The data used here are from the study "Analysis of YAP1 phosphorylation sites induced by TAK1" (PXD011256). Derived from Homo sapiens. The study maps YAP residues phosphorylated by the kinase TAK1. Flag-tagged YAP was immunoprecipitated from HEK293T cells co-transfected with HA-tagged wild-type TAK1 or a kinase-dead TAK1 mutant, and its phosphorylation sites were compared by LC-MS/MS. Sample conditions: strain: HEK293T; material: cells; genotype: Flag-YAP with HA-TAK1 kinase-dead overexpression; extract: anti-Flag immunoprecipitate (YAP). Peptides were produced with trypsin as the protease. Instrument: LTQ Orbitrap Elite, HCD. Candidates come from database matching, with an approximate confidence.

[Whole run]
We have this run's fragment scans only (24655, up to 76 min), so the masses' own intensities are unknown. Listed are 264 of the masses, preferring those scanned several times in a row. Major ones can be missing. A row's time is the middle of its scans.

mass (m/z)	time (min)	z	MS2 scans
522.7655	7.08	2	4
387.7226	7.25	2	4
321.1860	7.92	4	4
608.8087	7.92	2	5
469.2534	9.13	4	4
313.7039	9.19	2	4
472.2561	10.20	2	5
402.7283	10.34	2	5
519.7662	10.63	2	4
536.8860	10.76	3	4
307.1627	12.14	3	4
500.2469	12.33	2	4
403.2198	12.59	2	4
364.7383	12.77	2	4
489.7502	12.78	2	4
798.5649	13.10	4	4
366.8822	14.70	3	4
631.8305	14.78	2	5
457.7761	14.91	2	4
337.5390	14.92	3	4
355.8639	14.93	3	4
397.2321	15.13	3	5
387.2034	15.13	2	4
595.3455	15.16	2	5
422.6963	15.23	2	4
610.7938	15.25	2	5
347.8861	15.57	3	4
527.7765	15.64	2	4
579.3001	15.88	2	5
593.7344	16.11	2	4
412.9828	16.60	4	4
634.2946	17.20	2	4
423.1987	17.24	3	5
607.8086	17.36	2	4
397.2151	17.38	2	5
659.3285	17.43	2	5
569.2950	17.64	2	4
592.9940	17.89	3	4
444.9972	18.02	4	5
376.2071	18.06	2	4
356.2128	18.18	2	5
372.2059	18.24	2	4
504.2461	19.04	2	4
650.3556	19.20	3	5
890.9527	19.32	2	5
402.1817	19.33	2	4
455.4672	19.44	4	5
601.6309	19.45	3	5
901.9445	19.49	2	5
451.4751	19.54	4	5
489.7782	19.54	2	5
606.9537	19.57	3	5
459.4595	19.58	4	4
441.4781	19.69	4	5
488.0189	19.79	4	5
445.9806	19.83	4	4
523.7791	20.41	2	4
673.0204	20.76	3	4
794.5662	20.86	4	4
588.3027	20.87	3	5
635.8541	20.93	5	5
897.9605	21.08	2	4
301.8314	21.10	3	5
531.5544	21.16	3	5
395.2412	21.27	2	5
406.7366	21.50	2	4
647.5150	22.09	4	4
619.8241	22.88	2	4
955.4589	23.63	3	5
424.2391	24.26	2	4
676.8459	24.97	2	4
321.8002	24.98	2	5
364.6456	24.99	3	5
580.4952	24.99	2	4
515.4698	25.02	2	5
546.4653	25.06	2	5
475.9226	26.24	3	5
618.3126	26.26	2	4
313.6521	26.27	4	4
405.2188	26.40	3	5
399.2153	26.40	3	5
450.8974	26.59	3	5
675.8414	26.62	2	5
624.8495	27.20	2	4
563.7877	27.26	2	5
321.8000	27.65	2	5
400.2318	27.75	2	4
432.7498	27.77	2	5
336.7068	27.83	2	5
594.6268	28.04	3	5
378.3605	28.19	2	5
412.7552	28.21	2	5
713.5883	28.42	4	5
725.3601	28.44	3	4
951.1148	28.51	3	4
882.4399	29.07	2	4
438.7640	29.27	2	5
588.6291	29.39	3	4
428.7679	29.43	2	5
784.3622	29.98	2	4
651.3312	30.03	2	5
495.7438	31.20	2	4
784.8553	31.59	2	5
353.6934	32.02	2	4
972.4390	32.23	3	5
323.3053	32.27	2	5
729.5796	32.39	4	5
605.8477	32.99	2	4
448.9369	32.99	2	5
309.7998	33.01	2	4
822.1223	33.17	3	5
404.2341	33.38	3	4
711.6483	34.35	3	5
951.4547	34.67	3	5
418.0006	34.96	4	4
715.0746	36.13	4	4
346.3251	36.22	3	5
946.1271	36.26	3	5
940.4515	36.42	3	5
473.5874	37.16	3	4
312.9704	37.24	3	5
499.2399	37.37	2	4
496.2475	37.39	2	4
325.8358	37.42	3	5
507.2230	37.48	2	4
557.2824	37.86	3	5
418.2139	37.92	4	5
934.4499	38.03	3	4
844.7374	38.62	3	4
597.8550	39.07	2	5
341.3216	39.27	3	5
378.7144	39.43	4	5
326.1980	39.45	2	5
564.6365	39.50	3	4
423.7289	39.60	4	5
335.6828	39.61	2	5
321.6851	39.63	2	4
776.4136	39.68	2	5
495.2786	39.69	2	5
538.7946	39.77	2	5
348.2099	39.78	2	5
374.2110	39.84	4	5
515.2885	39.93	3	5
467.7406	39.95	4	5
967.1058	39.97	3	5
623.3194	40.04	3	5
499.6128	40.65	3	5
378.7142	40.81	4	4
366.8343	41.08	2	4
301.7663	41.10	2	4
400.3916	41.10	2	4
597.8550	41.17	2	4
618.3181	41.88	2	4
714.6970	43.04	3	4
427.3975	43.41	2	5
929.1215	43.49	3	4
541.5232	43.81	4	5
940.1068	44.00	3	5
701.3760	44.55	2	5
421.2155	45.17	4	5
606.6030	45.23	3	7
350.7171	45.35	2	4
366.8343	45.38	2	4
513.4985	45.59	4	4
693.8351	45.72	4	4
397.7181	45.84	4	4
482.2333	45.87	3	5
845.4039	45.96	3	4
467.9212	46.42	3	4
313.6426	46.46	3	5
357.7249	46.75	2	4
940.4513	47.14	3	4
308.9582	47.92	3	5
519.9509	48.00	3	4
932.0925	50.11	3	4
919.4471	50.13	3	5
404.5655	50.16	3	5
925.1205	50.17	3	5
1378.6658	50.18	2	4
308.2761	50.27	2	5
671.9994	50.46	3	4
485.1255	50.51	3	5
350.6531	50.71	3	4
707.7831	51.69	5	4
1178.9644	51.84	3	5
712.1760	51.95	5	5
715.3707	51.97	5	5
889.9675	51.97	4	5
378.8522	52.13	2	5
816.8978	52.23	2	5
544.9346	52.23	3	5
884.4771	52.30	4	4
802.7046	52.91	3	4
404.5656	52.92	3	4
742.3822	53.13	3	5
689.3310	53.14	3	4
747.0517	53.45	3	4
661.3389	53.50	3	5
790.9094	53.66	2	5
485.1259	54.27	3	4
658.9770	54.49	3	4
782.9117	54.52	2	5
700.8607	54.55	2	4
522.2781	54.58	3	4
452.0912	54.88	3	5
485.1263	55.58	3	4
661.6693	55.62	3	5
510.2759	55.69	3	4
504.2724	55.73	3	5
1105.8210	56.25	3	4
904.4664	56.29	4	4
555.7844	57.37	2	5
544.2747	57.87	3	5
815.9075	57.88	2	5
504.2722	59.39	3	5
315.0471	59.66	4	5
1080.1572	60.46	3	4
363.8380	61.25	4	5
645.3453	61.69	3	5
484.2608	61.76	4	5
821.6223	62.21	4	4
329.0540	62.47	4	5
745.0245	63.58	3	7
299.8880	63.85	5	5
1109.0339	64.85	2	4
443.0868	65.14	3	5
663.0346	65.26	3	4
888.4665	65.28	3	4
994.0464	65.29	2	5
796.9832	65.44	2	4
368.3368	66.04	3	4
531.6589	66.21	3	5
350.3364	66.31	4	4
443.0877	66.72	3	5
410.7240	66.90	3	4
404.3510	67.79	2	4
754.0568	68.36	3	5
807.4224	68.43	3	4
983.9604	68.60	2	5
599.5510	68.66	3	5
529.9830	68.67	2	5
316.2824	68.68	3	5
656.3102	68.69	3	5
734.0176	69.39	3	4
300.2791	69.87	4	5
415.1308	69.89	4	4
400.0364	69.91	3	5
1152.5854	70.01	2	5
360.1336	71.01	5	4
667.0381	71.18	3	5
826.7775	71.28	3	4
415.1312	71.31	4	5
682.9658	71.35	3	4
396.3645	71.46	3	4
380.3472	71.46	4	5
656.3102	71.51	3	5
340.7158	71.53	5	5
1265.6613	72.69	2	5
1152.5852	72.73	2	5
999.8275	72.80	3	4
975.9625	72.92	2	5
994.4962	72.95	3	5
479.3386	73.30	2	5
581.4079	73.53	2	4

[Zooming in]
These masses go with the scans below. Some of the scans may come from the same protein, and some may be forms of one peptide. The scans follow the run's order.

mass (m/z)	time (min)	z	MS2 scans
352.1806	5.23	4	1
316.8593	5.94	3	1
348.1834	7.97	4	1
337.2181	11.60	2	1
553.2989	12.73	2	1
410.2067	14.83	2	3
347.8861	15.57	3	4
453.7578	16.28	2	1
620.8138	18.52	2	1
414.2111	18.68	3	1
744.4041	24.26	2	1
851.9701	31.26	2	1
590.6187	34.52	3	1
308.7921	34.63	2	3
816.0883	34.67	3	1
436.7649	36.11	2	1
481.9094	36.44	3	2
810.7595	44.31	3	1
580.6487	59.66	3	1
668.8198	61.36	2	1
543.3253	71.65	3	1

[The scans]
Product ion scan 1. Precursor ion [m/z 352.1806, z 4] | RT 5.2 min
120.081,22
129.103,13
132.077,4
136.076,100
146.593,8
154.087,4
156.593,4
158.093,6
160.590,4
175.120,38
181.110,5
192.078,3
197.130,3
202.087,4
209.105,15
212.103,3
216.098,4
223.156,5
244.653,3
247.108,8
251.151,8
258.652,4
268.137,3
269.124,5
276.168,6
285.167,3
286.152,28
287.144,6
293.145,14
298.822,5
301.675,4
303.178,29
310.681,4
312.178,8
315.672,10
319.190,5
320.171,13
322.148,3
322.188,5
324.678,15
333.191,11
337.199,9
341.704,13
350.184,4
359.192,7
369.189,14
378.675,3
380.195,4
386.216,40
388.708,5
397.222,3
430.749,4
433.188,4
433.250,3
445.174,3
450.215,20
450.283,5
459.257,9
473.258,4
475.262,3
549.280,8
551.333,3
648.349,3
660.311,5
Shortlist:
- KAHLTNQYM[Oxidation]QR: very high
Protein: Polyadenylate-binding protein 4 (PABPC4, Q13310)
Fragment matches: 175.120 -> y1+, 303.178 -> y2+, 450.215 -> y3+, 337.199 -> b3+, 450.283 -> b4+, 551.333 -> b5+, 276.168 -> b5++, 333.191 -> b6++, 397.222 -> b7++, 158.093 -> y1-NH3+, 285.167 -> y2-H2O+, 286.152 -> y2-NH3+, 386.216 -> y3-CH4SO+, 433.188 -> y3-NH3+, 549.280 -> y4-CH4SO+, 319.190 -> b3-H2O+, 320.171 -> b3-NH3+, 160.590 -> b3-NH3++, 648.349 -> b6-NH3+, 324.678 -> b6-NH3++, 388.708 -> b7-NH3++, 181.110 -> int(AH-CO), 209.105 -> int(AH), 216.098 -> int(TN), 223.156 -> int(HL-CO), 251.151 -> int(HL), 322.188 -> int(AHL), 136.076 -> imm. Y

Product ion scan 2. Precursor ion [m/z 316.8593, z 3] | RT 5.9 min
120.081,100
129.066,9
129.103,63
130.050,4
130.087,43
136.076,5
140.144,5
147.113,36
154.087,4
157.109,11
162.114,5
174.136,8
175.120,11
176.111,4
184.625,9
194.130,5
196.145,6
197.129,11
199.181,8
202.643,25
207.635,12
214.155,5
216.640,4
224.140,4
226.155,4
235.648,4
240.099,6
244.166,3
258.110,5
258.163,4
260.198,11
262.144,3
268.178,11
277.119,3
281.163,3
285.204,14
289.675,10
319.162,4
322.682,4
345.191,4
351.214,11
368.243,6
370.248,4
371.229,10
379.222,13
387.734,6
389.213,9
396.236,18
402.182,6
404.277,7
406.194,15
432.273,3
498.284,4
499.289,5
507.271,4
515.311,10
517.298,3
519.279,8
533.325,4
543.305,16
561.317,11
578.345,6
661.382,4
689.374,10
Shortlist:
- RKFEQLK: very high
Protein: Polyadenylate-binding protein 4 (PABPC4, Q13310)
Fragment matches: 147.113 -> y1+, 260.198 -> y2+, 517.298 -> y4+, 285.204 -> b2+, 432.273 -> b3+, 216.640 -> b3++, 561.317 -> b4+, 281.163 -> b4++, 689.374 -> b5+, 345.191 -> b5++, 129.103 -> y1-H2O+, 130.087 -> y1-NH3+, 370.248 -> y3-H2O+, 371.229 -> y3-NH3+, 499.289 -> y4-H2O+, 387.734 -> y6-H2O++, 268.178 -> b2-NH3+, 207.635 -> b3-H2O++, 543.305 -> b4-H2O+, 404.277 -> a3+, 533.325 -> a4+, 661.382 -> a5+, 240.099 -> int(EQ-H2O), 258.110 -> int(EQ), 277.119 -> int(FE), 120.081 -> imm. F

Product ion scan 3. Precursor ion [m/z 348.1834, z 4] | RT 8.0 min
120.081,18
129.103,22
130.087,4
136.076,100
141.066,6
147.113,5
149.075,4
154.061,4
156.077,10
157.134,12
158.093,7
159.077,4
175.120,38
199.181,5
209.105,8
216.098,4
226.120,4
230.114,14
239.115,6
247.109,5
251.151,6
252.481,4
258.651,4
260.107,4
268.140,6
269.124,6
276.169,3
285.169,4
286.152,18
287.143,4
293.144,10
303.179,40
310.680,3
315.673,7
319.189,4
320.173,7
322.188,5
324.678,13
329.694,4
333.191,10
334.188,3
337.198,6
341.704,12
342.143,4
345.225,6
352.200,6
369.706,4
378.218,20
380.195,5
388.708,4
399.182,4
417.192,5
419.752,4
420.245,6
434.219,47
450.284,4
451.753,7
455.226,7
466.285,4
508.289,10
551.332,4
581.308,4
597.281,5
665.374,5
Compared with scan 1, the neutral mass is about 15.99 Da lighter. The peaks in common include that scan's b3+, b4+, b5+, b5++, b6++, y1+ and y2+. Moved by the same mass: that scan's y3+ to 434.219.
Shortlist:
- KAHLTNQYMQR: very high
Protein: Polyadenylate-binding protein 4 (PABPC4, Q13310)
Fragment matches: 175.120 -> y1+, 303.179 -> y2+, 434.219 -> y3+, 597.281 -> y4+, 337.198 -> b3+, 450.284 -> b4+, 551.332 -> b5+, 276.169 -> b5++, 665.374 -> b6+, 333.191 -> b6++, 158.093 -> y1-NH3+, 285.169 -> y2-H2O+, 286.152 -> y2-NH3+, 417.192 -> y3-NH3+, 319.189 -> b3-H2O+, 320.173 -> b3-NH3+, 324.678 -> b6-NH3++, 388.708 -> b7-NH3++, 209.105 -> int(AH), 216.098 -> int(TN), 251.151 -> int(HL), 260.107 -> int(MQ), 322.188 -> int(AHL), 334.188 -> int(HLT-H2O), 352.200 -> int(HLT), 136.076 -> imm. Y

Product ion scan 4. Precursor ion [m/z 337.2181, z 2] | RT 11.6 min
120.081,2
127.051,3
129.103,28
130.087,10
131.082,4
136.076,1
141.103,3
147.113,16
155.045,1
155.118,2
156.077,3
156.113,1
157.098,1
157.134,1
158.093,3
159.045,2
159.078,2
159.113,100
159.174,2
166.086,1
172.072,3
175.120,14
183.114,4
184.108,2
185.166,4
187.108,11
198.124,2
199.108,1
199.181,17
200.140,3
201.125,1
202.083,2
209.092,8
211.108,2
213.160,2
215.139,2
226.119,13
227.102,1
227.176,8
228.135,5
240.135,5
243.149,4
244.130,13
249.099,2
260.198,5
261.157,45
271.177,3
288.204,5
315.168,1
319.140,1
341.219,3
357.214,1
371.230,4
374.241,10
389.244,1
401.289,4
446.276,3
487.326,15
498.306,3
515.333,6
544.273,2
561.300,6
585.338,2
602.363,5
Shortlist:
- SVLVGAK: very low
- SVLAVGK: very low
The evidence is split between these peptides.
Fragment matches, taking the likeliest candidate: 147.113 -> y1+, 374.241 -> y4+, 487.326 -> y5+, 187.108 -> b2+, 129.103 -> y1-H2O+, 130.087 -> y1-NH3+, 200.140 -> y2-H2O+, 201.125 -> y2-NH3+, 357.214 -> y4-NH3+, 159.113 -> a2+, 228.135 -> int(VGA), 341.219 -> int(LVGA)

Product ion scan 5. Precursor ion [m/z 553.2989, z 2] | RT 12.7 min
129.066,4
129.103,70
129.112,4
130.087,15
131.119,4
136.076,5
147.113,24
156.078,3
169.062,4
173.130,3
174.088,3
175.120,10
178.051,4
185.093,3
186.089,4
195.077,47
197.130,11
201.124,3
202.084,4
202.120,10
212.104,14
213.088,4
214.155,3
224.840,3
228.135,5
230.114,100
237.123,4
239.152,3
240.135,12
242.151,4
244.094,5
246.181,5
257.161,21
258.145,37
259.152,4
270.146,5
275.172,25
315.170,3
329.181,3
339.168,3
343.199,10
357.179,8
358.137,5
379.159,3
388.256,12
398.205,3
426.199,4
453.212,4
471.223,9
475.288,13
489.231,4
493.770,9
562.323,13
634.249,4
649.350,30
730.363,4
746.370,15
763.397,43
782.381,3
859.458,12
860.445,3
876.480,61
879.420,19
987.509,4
Shortlist:
- TQLNSSSLQK: very high
Protein: Serine/threonine-protein kinase MARK2 (MARK2, Q7KZI7)
Fragment matches: 147.113 -> y1+, 275.172 -> y2+, 388.256 -> y3+, 475.288 -> y4+, 562.323 -> y5+, 649.350 -> y6+, 763.397 -> y7+, 876.480 -> y8+, 230.114 -> b2+, 343.199 -> b3+, 129.103 -> y1-H2O+, 130.087 -> y1-NH3+, 257.161 -> y2-H2O+, 258.145 -> y2-NH3+, 746.370 -> y7-NH3+, 859.458 -> y8-NH3+, 987.509 -> y9-NH3+, 493.770 -> y9-H2O++, 212.104 -> b2-H2O+, 213.088 -> b2-NH3+, 202.120 -> a2+, 173.130 -> int(SL-CO), 174.088 -> int(NS-CO), 201.124 -> int(SL), 202.084 -> int(NS), 214.155 -> int(QL-CO), 228.135 -> int(LN), 242.151 -> int(QL), 329.181 -> int(SLQ)

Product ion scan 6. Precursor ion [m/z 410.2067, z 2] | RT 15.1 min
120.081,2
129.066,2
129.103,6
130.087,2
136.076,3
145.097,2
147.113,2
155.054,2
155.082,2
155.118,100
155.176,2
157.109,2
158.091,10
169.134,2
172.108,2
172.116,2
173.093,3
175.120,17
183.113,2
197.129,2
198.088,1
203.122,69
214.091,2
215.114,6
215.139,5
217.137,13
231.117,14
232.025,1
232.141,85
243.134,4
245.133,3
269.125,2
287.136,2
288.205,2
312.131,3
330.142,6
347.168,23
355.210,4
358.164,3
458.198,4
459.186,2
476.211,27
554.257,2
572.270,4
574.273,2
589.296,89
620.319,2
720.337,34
Shortlist:
- VMLEDGR: very high
Protein: Polyadenylate-binding protein 4 (PABPC4, Q13310)
Fragment matches: 175.120 -> y1+, 232.141 -> y2+, 347.168 -> y3+, 476.211 -> y4+, 589.296 -> y5+, 720.337 -> y6+, 231.117 -> b2+, 157.109 -> y1-H2O+, 158.091 -> y1-NH3+, 215.114 -> y2-NH3+, 330.142 -> y3-NH3+, 458.198 -> y4-H2O+, 459.186 -> y4-NH3+, 572.270 -> y5-NH3+, 203.122 -> a2+, 215.139 -> int(LE-CO), 217.137 -> int(ML-CO), 243.134 -> int(LE), 245.133 -> int(ML), 358.164 -> int(LED)

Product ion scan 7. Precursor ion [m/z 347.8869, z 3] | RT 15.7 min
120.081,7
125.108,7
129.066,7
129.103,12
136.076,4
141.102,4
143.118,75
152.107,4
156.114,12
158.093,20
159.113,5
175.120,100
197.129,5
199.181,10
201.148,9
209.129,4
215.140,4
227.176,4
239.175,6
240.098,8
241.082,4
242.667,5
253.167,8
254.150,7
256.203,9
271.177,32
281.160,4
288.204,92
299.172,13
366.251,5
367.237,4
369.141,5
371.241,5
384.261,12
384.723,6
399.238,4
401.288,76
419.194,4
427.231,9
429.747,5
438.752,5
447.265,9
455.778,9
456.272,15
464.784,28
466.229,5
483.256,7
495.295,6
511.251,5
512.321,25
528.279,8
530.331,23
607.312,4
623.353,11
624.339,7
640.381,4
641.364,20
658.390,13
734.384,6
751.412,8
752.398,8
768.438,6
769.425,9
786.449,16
Shortlist:
- ERLIELIR: low
- ERLIELLR: low
The sequence fits with Ile and with Leu.
Protein: FERM and PDZ domain-containing protein 3 (FRMPD3, Q5JV73) (or a close relative)
Fragment matches, taking the likeliest candidate: 175.120 -> y1+, 288.204 -> y2+, 401.288 -> y3+, 201.148 -> y3++, 530.331 -> y4+, 399.238 -> b3+, 512.321 -> b4+, 641.364 -> b5+, 158.093 -> y1-NH3+, 271.177 -> y2-NH3+, 384.261 -> y3-NH3+, 495.295 -> b4-NH3+, 623.353 -> b5-H2O+, 624.339 -> b5-NH3+, 371.241 -> a3+, 199.181 -> int(LI-CO), 227.176 -> int(LI)

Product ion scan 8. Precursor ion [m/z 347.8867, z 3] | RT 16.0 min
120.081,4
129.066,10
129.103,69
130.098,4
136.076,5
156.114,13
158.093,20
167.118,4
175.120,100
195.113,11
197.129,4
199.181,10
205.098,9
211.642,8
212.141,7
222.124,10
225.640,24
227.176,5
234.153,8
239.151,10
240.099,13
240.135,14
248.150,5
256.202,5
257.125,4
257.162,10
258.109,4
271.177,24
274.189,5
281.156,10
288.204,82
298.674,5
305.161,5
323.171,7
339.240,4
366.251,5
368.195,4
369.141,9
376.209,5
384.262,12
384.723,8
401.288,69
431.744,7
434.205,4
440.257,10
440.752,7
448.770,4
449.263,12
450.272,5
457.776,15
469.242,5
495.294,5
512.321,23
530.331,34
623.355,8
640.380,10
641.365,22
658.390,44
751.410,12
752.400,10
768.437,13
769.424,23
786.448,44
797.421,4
Shortlist:
- ERLIELIR: low
- ERLIELLR: low
The sequence fits with Ile and with Leu.
Protein: FERM and PDZ domain-containing protein 3 (FRMPD3, Q5JV73) (or a close relative)
Fragment matches, taking the likeliest candidate: 175.120 -> y1+, 288.204 -> y2+, 401.288 -> y3+, 530.331 -> y4+, 512.321 -> b4+, 641.365 -> b5+, 158.093 -> y1-NH3+, 271.177 -> y2-NH3+, 384.262 -> y3-NH3+, 495.294 -> b4-NH3+, 248.150 -> b4-NH3++, 623.355 -> b5-H2O+, 199.181 -> int(LI-CO), 227.176 -> int(LI)

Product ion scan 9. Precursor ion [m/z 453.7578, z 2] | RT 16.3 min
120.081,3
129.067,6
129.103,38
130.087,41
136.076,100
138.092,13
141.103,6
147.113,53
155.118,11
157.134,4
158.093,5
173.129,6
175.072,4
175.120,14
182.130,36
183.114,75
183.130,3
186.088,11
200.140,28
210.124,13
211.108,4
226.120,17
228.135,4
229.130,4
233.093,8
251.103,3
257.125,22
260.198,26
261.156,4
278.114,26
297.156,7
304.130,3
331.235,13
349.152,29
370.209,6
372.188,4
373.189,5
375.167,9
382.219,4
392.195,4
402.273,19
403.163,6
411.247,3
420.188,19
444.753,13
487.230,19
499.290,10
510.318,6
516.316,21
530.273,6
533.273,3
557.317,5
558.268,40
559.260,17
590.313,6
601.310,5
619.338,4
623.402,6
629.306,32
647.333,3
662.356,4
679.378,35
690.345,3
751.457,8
Shortlist:
- QVYNAAIK: very high
Protein: Kelch-like protein 8 (KLHL8, Q9P2G9)
Fragment matches: 147.113 -> y1+, 260.198 -> y2+, 331.235 -> y3+, 402.273 -> y4+, 516.316 -> y5+, 679.378 -> y6+, 228.135 -> b2+, 129.103 -> y1-H2O+, 130.087 -> y1-NH3+, 499.290 -> y5-NH3+, 662.356 -> y6-NH3+, 210.124 -> b2-H2O+, 211.108 -> b2-NH3+, 373.189 -> b3-H2O+, 487.230 -> b4-H2O+, 558.268 -> b5-H2O+, 629.306 -> b6-H2O+, 200.140 -> a2+, 444.753 -> parent-H2O++, 158.093 -> int(NA-CO), 186.088 -> int(NA), 257.125 -> int(NAA), 278.114 -> int(YN), 349.152 -> int(YNA), 370.209 -> int(NAAI), 420.188 -> int(YNAA), 136.076 -> imm. Y

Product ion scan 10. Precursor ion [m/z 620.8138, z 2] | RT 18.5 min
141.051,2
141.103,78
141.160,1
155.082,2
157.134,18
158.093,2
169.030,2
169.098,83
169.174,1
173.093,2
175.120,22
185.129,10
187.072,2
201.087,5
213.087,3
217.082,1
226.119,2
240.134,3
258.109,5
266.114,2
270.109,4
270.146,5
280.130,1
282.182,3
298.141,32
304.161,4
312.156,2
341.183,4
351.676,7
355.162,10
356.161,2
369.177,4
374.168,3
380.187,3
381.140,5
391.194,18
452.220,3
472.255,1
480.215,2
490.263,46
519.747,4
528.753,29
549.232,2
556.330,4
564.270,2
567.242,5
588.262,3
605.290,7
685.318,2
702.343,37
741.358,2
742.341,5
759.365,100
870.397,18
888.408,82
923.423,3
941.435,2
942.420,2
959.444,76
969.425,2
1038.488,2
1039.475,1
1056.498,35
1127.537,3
Shortlist:
- IAPAEGPDVSER: very high
Protein: Insulin-like growth factor 2 mRNA-binding protein 2 (IGF2BP2, Q9Y6M1)
Fragment matches: 175.120 -> y1+, 304.161 -> y2+, 391.194 -> y3+, 490.263 -> y4+, 605.290 -> y5+, 702.343 -> y6+, 351.676 -> y6++, 759.365 -> y7+, 380.187 -> y7++, 888.408 -> y8+, 959.444 -> y9+, 1056.498 -> y10+, 528.753 -> y10++, 1127.537 -> y11+, 564.270 -> y11++, 185.129 -> b2+, 282.182 -> b3+, 158.093 -> y1-NH3+, 374.168 -> y3-NH3+, 472.255 -> y4-H2O+, 588.262 -> y5-NH3+, 685.318 -> y6-NH3+, 741.358 -> y7-H2O+, 742.341 -> y7-NH3+, 870.397 -> y8-H2O+, 941.435 -> y9-H2O+, 942.420 -> y9-NH3+, 1038.488 -> y10-H2O+, 1039.475 -> y10-NH3+, 519.747 -> y10-H2O++, 157.134 -> a2+, 141.103 -> int(AP-CO), 155.082 -> int(GP), 169.098 -> int(AP), 173.093 -> int(AE-CO), 187.072 -> int(EG), 201.087 -> int(AE), 213.087 -> int(PD), 217.082 -> int(SE), 240.134 -> int(APA), 258.109 -> int(AEG), 270.109 -> int(GPD), 280.130 -> int(PAE-H2O), 298.141 -> int(PAE), 312.156 -> int(PDV), 355.162 -> int(PAEG), 369.177 -> int(APAE), 567.242 -> int(PAEGPD)

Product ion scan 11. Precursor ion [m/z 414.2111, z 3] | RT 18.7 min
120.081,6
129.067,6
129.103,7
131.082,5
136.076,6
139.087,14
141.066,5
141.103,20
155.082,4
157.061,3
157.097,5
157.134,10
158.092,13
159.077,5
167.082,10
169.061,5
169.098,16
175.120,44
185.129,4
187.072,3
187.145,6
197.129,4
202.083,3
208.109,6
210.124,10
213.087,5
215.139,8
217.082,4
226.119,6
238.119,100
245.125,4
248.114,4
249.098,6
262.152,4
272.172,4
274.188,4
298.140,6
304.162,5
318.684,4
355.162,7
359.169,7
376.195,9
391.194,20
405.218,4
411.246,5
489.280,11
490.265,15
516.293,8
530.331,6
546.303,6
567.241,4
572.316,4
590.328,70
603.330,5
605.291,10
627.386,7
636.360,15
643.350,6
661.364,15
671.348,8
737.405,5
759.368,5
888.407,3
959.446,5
Same neutral mass as scan 10, in a different charge state and at about the same time. Shared peaks include that scan's y1+, y2+, y3+, y4+, y5+, y7+, y8+ and y9+.
Shortlist:
- IAPAEGPDVSER: very high
Protein: Insulin-like growth factor 2 mRNA-binding protein 2 (IGF2BP2, Q9Y6M1)
Fragment matches: 175.120 -> y1+, 304.162 -> y2+, 391.194 -> y3+, 490.265 -> y4+, 605.291 -> y5+, 759.368 -> y7+, 888.407 -> y8+, 959.446 -> y9+, 185.129 -> b2+, 158.092 -> y1-NH3+, 157.134 -> a2+, 298.140 -> int(PAE), 355.162 -> int(PAEG), 567.241 -> int(PAEGPD)

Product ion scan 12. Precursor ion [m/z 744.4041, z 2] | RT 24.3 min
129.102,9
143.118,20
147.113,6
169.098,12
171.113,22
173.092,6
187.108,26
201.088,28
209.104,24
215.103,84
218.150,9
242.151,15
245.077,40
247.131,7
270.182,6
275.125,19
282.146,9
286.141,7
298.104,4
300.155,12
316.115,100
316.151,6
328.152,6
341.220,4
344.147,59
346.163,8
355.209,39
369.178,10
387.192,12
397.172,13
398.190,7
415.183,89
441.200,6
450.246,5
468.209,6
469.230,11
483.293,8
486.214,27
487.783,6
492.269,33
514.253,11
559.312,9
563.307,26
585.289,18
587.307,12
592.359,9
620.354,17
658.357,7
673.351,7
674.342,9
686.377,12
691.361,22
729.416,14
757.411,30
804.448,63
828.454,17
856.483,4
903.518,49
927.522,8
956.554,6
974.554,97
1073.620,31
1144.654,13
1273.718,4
Shortlist:
- VDEAVAVLQAHHAK: very high
Protein: Polyadenylate-binding protein 4 (PABPC4, Q13310)
Fragment matches: 147.113 -> y1+, 218.150 -> y2+, 355.209 -> y3+, 492.269 -> y4+, 563.307 -> y5+, 691.361 -> y6+, 804.448 -> y7+, 903.518 -> y8+, 974.554 -> y9+, 487.783 -> y9++, 1073.620 -> y10+, 1144.654 -> y11+, 215.103 -> b2+, 344.147 -> b3+, 415.183 -> b4+, 514.253 -> b5+, 585.289 -> b6+, 129.102 -> y1-H2O+, 674.342 -> y6-NH3+, 397.172 -> b4-H2O+, 187.108 -> a2+, 316.151 -> a3+, 143.118 -> int(AV-CO), 171.113 -> int(AV), 173.092 -> int(EA-CO), 201.088 -> int(EA), 209.104 -> int(AH), 242.151 -> int(LQ), 245.077 -> int(DE), 247.131 -> int(HH-CO), 270.182 -> int(VAV), 275.125 -> int(HH), 282.146 -> int(EAV-H2O), 298.104 -> int(DEA-H2O), 300.155 -> int(EAV), 316.115 -> int(DEA), 341.220 -> int(VLQ), 346.163 -> int(AHH), 450.246 -> int(LQAH)

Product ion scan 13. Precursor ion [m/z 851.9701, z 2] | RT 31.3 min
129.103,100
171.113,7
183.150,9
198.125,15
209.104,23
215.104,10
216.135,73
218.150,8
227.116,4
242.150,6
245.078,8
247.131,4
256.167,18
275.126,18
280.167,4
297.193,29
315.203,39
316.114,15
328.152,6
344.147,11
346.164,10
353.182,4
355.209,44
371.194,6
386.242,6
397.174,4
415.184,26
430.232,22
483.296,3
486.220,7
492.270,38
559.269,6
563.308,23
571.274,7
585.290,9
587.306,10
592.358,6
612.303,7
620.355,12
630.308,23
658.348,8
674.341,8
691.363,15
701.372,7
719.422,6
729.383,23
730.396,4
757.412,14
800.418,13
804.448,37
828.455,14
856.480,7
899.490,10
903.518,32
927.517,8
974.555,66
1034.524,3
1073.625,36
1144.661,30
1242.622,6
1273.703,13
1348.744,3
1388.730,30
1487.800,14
Compared with scan 12, the neutral mass is about 215.13 Da heavier. Shared peaks include that scan's y4+, y5+, y6+, y7+, y8+, y9+, y10+ and y11+. Shifted by that mass: scan 12's b2+ to 430.232 (b4+ here), b3+ to 559.269 (b5+ here), b4+ to 630.308 (b6+ here), b5+ to 729.383 (b7+ here), b6+ to 800.418 (b8+ here).
Shortlist:
- SKVDEAVAVLQAHHAK: very high
Protein: Polyadenylate-binding protein 4 (PABPC4, Q13310)
Fragment matches: 218.150 -> y2+, 355.209 -> y3+, 492.270 -> y4+, 563.308 -> y5+, 691.363 -> y6+, 804.448 -> y7+, 903.518 -> y8+, 974.555 -> y9+, 1073.625 -> y10+, 1144.661 -> y11+, 1273.703 -> y12+, 1388.730 -> y13+, 1487.800 -> y14+, 216.135 -> b2+, 315.203 -> b3+, 430.232 -> b4+, 559.269 -> b5+, 630.308 -> b6+, 729.383 -> b7+, 800.418 -> b8+, 899.490 -> b9+, 129.103 -> y1-H2O+, 674.341 -> y6-NH3+, 198.125 -> b2-H2O+, 297.193 -> b3-H2O+, 612.303 -> b6-H2O+, 171.113 -> int(AV), 209.104 -> int(AH), 215.104 -> int(VD), 242.150 -> int(LQ), 245.078 -> int(DE), 247.131 -> int(HH-CO), 275.126 -> int(HH), 316.114 -> int(DEA), 344.147 -> int(VDE), 346.164 -> int(AHH), 371.194 -> int(EAVA), 415.184 -> int(VDEA)

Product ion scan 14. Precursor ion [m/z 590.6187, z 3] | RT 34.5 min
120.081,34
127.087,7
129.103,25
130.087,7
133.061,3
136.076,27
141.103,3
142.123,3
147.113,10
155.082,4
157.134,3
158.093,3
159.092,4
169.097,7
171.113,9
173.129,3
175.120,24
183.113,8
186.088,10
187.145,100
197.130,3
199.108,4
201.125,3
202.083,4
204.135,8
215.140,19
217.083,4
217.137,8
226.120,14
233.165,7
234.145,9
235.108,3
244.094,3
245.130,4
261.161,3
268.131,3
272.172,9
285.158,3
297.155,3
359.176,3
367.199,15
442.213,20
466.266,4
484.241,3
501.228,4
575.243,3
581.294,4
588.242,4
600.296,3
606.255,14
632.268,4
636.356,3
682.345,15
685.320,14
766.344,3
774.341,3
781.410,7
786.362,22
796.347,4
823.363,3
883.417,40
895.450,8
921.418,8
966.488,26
Shortlist:
- FSDQAGPAIPTSNSYSK: very high
Protein: a variant or close relative of Serine/threonine-protein kinase MARK2 (MARK2, Q7KZI7)
Fragment matches: 147.113 -> y1+, 234.145 -> y2+, 199.108 -> y3++, 484.241 -> y4+, 685.320 -> y6+, 786.362 -> y7+, 883.417 -> y8+, 442.213 -> y8++, 235.108 -> b2+, 606.255 -> b6+, 774.341 -> b8+, 129.103 -> y1-H2O+, 130.087 -> y1-NH3+, 588.242 -> b6-H2O+, 226.120 -> int(AGP), 297.155 -> int(AGPA), 120.081 -> imm. F, 136.076 -> imm. Y

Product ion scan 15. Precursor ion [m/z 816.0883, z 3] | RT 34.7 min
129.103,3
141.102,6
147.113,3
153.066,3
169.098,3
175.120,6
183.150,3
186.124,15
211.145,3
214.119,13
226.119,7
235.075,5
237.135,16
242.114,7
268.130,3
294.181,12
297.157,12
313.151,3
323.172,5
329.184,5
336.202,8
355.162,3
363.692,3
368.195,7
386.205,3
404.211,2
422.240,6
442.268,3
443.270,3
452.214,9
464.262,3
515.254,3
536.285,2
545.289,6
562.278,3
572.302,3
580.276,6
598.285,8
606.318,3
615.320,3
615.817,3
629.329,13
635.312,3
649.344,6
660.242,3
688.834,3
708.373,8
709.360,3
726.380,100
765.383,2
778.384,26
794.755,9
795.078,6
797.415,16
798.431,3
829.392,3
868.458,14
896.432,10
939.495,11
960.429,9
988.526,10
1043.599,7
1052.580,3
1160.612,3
Shortlist:
- VHVQGQEPLTASM[Oxidation]LAAAPPQEQK: very high
Protein: Polyadenylate-binding protein 4 (PABPC4, Q13310)
Fragment matches: 147.113 -> y1+, 404.211 -> y3+, 629.329 -> y5+, 726.380 -> y6+, 363.692 -> y6++, 797.415 -> y7+, 868.458 -> y8+, 939.495 -> y9+, 1052.580 -> y10+, 237.135 -> b2+, 336.202 -> b3+, 464.262 -> b4+, 649.344 -> b6+, 778.384 -> b7+, 988.526 -> b9+, 545.289 -> b10++, 1160.612 -> b11+, 129.103 -> y1-H2O+, 386.205 -> y3-H2O+, 515.254 -> y4-NH3+, 708.373 -> y6-H2O+, 709.360 -> y6-NH3+, 635.312 -> y12-NH3++, 536.285 -> b10-H2O++, 572.302 -> b11-NH3++, 615.320 -> b12-H2O++, 615.817 -> b12-NH3++, 688.834 -> b13-H2O++, 794.755 -> parent-CH4SO+++, 141.102 -> int(AP-CO), 169.098 -> int(AP), 183.150 -> int(PL-CO), 211.145 -> int(PL), 214.119 -> int(AAA), 226.119 -> int(PQ), 235.075 -> int(SM[Oxidation]), 323.172 -> int(PPQ), 355.162 -> int(QEP), 452.214 -> int(PPQE), 580.276 -> int(PPQEQ)

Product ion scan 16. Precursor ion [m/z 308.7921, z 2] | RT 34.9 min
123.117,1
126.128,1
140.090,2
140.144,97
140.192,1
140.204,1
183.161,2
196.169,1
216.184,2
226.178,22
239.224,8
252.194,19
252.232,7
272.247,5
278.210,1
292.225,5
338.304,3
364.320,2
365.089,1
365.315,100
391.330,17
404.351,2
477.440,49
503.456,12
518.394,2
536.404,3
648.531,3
Shortlist: not identified

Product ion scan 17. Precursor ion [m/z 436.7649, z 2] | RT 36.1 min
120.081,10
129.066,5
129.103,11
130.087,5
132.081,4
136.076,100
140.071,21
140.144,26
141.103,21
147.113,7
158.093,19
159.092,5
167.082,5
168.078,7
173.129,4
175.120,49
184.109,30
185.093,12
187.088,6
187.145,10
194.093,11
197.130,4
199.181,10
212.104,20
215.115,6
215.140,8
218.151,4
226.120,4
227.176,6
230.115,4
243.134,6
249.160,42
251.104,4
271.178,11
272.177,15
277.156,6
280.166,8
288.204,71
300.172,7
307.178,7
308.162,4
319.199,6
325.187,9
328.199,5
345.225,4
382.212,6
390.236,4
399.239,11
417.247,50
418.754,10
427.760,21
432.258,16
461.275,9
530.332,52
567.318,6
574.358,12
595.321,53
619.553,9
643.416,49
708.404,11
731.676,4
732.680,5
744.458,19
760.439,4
Shortlist:
- QTLIEIR: very high
Protein: Kelch-like protein 8 (KLHL8, Q9P2G9)
Fragment matches: 175.120 -> y1+, 288.204 -> y2+, 417.247 -> y3+, 530.332 -> y4+, 643.416 -> y5+, 744.458 -> y6+, 230.115 -> b2+, 158.093 -> y1-NH3+, 271.178 -> y2-NH3+, 399.239 -> y3-H2O+, 212.104 -> b2-H2O+, 325.187 -> b3-H2O+, 567.318 -> b5-H2O+, 427.760 -> parent-H2O++

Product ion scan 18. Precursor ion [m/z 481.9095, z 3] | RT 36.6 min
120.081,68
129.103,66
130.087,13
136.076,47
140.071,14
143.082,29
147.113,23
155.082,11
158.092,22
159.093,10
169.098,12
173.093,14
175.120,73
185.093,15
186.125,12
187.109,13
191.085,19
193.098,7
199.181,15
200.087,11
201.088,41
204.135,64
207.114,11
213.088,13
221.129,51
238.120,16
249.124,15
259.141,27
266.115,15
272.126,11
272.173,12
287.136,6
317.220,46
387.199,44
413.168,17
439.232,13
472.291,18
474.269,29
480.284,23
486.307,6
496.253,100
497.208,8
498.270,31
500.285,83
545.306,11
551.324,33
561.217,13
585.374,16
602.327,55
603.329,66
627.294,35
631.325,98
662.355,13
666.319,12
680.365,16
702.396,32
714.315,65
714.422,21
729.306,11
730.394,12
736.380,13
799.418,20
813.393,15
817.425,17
Shortlist:
- RTELMVSMGYTR: very high
Protein: Serine/threonine-protein kinase MARK2 (MARK2, Q7KZI7)
Fragment matches: 175.120 -> y1+, 439.232 -> y3+, 496.253 -> y4+, 627.294 -> y5+, 813.393 -> y7+, 387.199 -> b3+, 500.285 -> b4+, 631.325 -> b5+, 730.394 -> b6+, 817.425 -> b7+, 158.092 -> y1-NH3+, 259.141 -> y2-NH3+, 799.418 -> b7-H2O+, 472.291 -> a4+, 603.329 -> a5+, 702.396 -> a6+, 136.076 -> imm. Y
Likely interfering peptide: M[Oxidation]GPAMGPALGAGIER [z=3] - 474.269 -> y4+, 545.306 -> y5+, 561.217 -> b6+, 602.327 -> y6+, 729.306 -> b8+

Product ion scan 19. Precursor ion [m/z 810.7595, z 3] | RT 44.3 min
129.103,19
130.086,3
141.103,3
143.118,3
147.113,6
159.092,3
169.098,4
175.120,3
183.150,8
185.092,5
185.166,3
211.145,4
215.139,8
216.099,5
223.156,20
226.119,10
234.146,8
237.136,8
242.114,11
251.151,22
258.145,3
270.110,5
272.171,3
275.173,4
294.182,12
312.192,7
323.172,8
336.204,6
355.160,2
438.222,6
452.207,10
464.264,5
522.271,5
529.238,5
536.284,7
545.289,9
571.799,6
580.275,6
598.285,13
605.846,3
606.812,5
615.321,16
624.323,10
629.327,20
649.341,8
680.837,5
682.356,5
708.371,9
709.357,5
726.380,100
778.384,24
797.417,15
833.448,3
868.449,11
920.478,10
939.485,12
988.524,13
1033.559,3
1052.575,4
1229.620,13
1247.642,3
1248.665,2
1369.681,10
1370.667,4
Against scan 15, the neutral mass is about 15.99 Da lighter. The peaks in common include that scan's b10++, y1+, y5+, y6+, y7+, y8+, y9+ and y10+.
Shortlist:
- VHVQGQEPLTASMLAAAPPQEQK: very high
Protein: Polyadenylate-binding protein 4 (PABPC4, Q13310)
Fragment matches: 147.113 -> y1+, 275.173 -> y2+, 629.327 -> y5+, 726.380 -> y6+, 797.417 -> y7+, 868.449 -> y8+, 939.485 -> y9+, 1052.575 -> y10+, 237.136 -> b2+, 336.204 -> b3+, 464.264 -> b4+, 649.341 -> b6+, 778.384 -> b7+, 438.222 -> b8++, 988.524 -> b9+, 545.289 -> b10++, 1247.642 -> b12+, 624.323 -> b12++, 129.103 -> y1-H2O+, 130.086 -> y1-NH3+, 258.145 -> y2-NH3+, 708.371 -> y6-H2O+, 709.357 -> y6-NH3+, 536.284 -> b10-H2O++, 571.799 -> b11-H2O++, 1229.620 -> b12-H2O+, 615.321 -> b12-H2O++, 680.837 -> b13-H2O++, 141.103 -> int(AP-CO), 169.098 -> int(AP), 183.150 -> int(PL-CO), 211.145 -> int(PL), 215.139 -> int(LT), 226.119 -> int(PQ), 294.182 -> int(PLT-H2O), 312.192 -> int(PLT), 323.172 -> int(PPQ), 355.160 -> int(QEP), 580.275 -> int(PPQEQ)

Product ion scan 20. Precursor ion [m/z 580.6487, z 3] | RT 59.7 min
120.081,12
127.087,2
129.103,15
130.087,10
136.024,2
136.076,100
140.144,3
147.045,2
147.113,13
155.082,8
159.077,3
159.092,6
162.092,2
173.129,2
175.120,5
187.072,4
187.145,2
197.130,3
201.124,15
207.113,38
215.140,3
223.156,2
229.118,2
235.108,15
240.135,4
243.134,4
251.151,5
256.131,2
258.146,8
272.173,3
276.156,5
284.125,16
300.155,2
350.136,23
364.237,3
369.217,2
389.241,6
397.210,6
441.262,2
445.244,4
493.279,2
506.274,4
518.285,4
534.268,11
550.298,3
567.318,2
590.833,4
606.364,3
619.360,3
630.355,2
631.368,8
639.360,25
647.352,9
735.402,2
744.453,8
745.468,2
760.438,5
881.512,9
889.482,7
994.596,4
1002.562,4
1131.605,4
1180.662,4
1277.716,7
Shortlist:
- YADLPGELHIIELEK: very high
Protein: InaD-like protein (PATJ, Q8NI35)
Fragment matches: 147.113 -> y1+, 276.156 -> y2+, 389.241 -> y3+, 518.285 -> y4+, 631.368 -> y5+, 744.453 -> y6+, 881.512 -> y7+, 441.262 -> y7++, 994.596 -> y8+, 1180.662 -> y10+, 590.833 -> y10++, 1277.716 -> y11+, 639.360 -> y11++, 235.108 -> b2+, 350.136 -> b3+, 129.103 -> y1-H2O+, 130.087 -> y1-NH3+, 258.146 -> y2-H2O+, 630.355 -> y11-H2O++, 207.113 -> a2+, 127.087 -> int(PG-CO), 155.082 -> int(PG), 159.077 -> int(AD-CO), 187.072 -> int(AD), 201.124 -> int(DL-CO), 215.140 -> int(EL-CO), 223.156 -> int(LH-CO), 229.118 -> int(DL), 243.134 -> int(EL), 251.151 -> int(LH), 284.125 -> int(PGE), 300.155 -> int(ADL), 364.237 -> int(LHI), 397.210 -> int(ADLP), 493.279 -> int(ELHI), 534.268 -> int(PGELH), 647.352 -> int(PGELHI), 136.076 -> imm. Y

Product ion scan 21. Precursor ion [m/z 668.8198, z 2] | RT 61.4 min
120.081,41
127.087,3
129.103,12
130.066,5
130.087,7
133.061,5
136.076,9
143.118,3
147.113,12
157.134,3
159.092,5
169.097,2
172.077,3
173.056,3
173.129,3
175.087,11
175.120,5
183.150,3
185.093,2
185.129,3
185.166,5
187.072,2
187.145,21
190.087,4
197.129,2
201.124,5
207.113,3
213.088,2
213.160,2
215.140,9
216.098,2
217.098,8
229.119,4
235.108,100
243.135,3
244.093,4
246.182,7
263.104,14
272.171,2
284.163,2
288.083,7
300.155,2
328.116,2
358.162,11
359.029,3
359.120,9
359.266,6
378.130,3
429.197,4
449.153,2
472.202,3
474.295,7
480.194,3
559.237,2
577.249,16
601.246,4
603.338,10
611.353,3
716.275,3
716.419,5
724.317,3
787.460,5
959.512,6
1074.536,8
Shortlist:
- DFDGDAIEDLVK: very high
Protein: Kelch-like protein 8 (KLHL8, Q9P2G9)
Fragment matches: 147.113 -> y1+, 246.182 -> y2+, 359.266 -> y3+, 474.295 -> y4+, 603.338 -> y5+, 716.419 -> y6+, 787.460 -> y7+, 959.512 -> y9+, 1074.536 -> y10+, 263.104 -> b2+, 378.130 -> b3+, 129.103 -> y1-H2O+, 130.087 -> y1-NH3+, 235.108 -> a2+, 157.134 -> int(AI-CO), 173.056 -> int(DG), 185.129 -> int(AI), 185.166 -> int(LV-CO), 187.072 -> int(DA), 201.124 -> int(DL-CO), 213.160 -> int(LV), 215.140 -> int(IE-CO), 229.119 -> int(DL), 243.135 -> int(IE), 244.093 -> int(GDA), 288.083 -> int(DGD), 300.155 -> int(DAI), 358.162 -> int(IED), 359.120 -> int(DGDA), 429.197 -> int(DAIE), 120.081 -> imm. F

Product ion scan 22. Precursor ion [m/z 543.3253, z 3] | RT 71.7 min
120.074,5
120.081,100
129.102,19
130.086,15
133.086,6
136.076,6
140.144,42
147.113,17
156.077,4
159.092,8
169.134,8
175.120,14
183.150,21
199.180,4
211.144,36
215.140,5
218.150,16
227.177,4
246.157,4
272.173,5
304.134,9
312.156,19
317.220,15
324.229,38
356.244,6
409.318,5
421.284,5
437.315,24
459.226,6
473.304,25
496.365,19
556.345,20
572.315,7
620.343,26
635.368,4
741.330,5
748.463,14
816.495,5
Shortlist:
- LPLLPVDFLM[Oxidation]GVVAK: very high
Protein: Kelch-like protein 8 (KLHL8, Q9P2G9)
Fragment matches: 147.113 -> y1+, 218.150 -> y2+, 317.220 -> y3+, 473.304 -> y5+, 620.343 -> y6+, 211.144 -> b2+, 324.229 -> b3+, 437.315 -> b4+, 748.463 -> b7+, 129.102 -> y1-H2O+, 130.086 -> y1-NH3+, 556.345 -> y6-CH4SO+, 816.495 -> y8-CH4SO+, 183.150 -> a2+, 409.318 -> a4+, 199.180 -> int(LL-CO), 227.177 -> int(LL), 304.134 -> int(M[Oxidation]GV), 312.156 -> int(PVD), 421.284 -> int(PLLP), 459.226 -> int(PVDF), 120.081 -> imm. F

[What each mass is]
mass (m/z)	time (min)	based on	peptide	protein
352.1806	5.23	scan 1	KAHLTNQYM[Oxidation]QR	PABPC4
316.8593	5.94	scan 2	RKFEQLK	PABPC4
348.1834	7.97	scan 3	KAHLTNQYMQR	PABPC4
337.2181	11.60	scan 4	SVLVGAK (only a guess)	-
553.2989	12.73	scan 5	TQLNSSSLQK	MARK2
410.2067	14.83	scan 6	VMLEDGR	PABPC4
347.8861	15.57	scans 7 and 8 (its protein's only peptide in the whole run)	ERLIELIR (I or L uncertain)	FRMPD3 (or a close relative) (rests on one peptide)
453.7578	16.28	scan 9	QVYNAAIK	KLHL8
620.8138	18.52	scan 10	IAPAEGPDVSER	IGF2BP2
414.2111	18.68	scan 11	IAPAEGPDVSER	IGF2BP2
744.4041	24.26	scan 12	VDEAVAVLQAHHAK	PABPC4
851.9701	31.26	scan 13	SKVDEAVAVLQAHHAK	PABPC4
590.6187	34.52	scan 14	FSDQAGPAIPTSNSYSK	a variant or close relative of MARK2
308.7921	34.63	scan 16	unlabelled	-
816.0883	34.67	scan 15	VHVQGQEPLTASM[Oxidation]LAAAPPQEQK	PABPC4
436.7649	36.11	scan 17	QTLIEIR	KLHL8
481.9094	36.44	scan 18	RTELMVSMGYTR	MARK2
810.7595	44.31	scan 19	VHVQGQEPLTASMLAAAPPQEQK	PABPC4
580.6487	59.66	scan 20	YADLPGELHIIELEK	PATJ
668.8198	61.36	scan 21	DFDGDAIEDLVK	KLHL8
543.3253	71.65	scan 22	LPLLPVDFLM[Oxidation]GVVAK	KLHL8

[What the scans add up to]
- Scans 1, 2, 3, 6, 12, 13, 15 and 19: 6 peptides of Polyadenylate-binding protein 4 (PABPC4, Q13310). These scans cover residues 278-284, 325-331, 375-385, 546-568 and 614-629 of its 644 residues.
- Scans 5, 14 and 18: 3 peptides of Serine/threonine-protein kinase MARK2 (MARK2, Q7KZI7) or of its close relatives.
- Scans 9, 17, 21 and 22: 4 peptides of Kelch-like protein 8 (KLHL8, Q9P2G9). These scans cover residues 105-123, 229-236 and 258-272 of its 620 residues.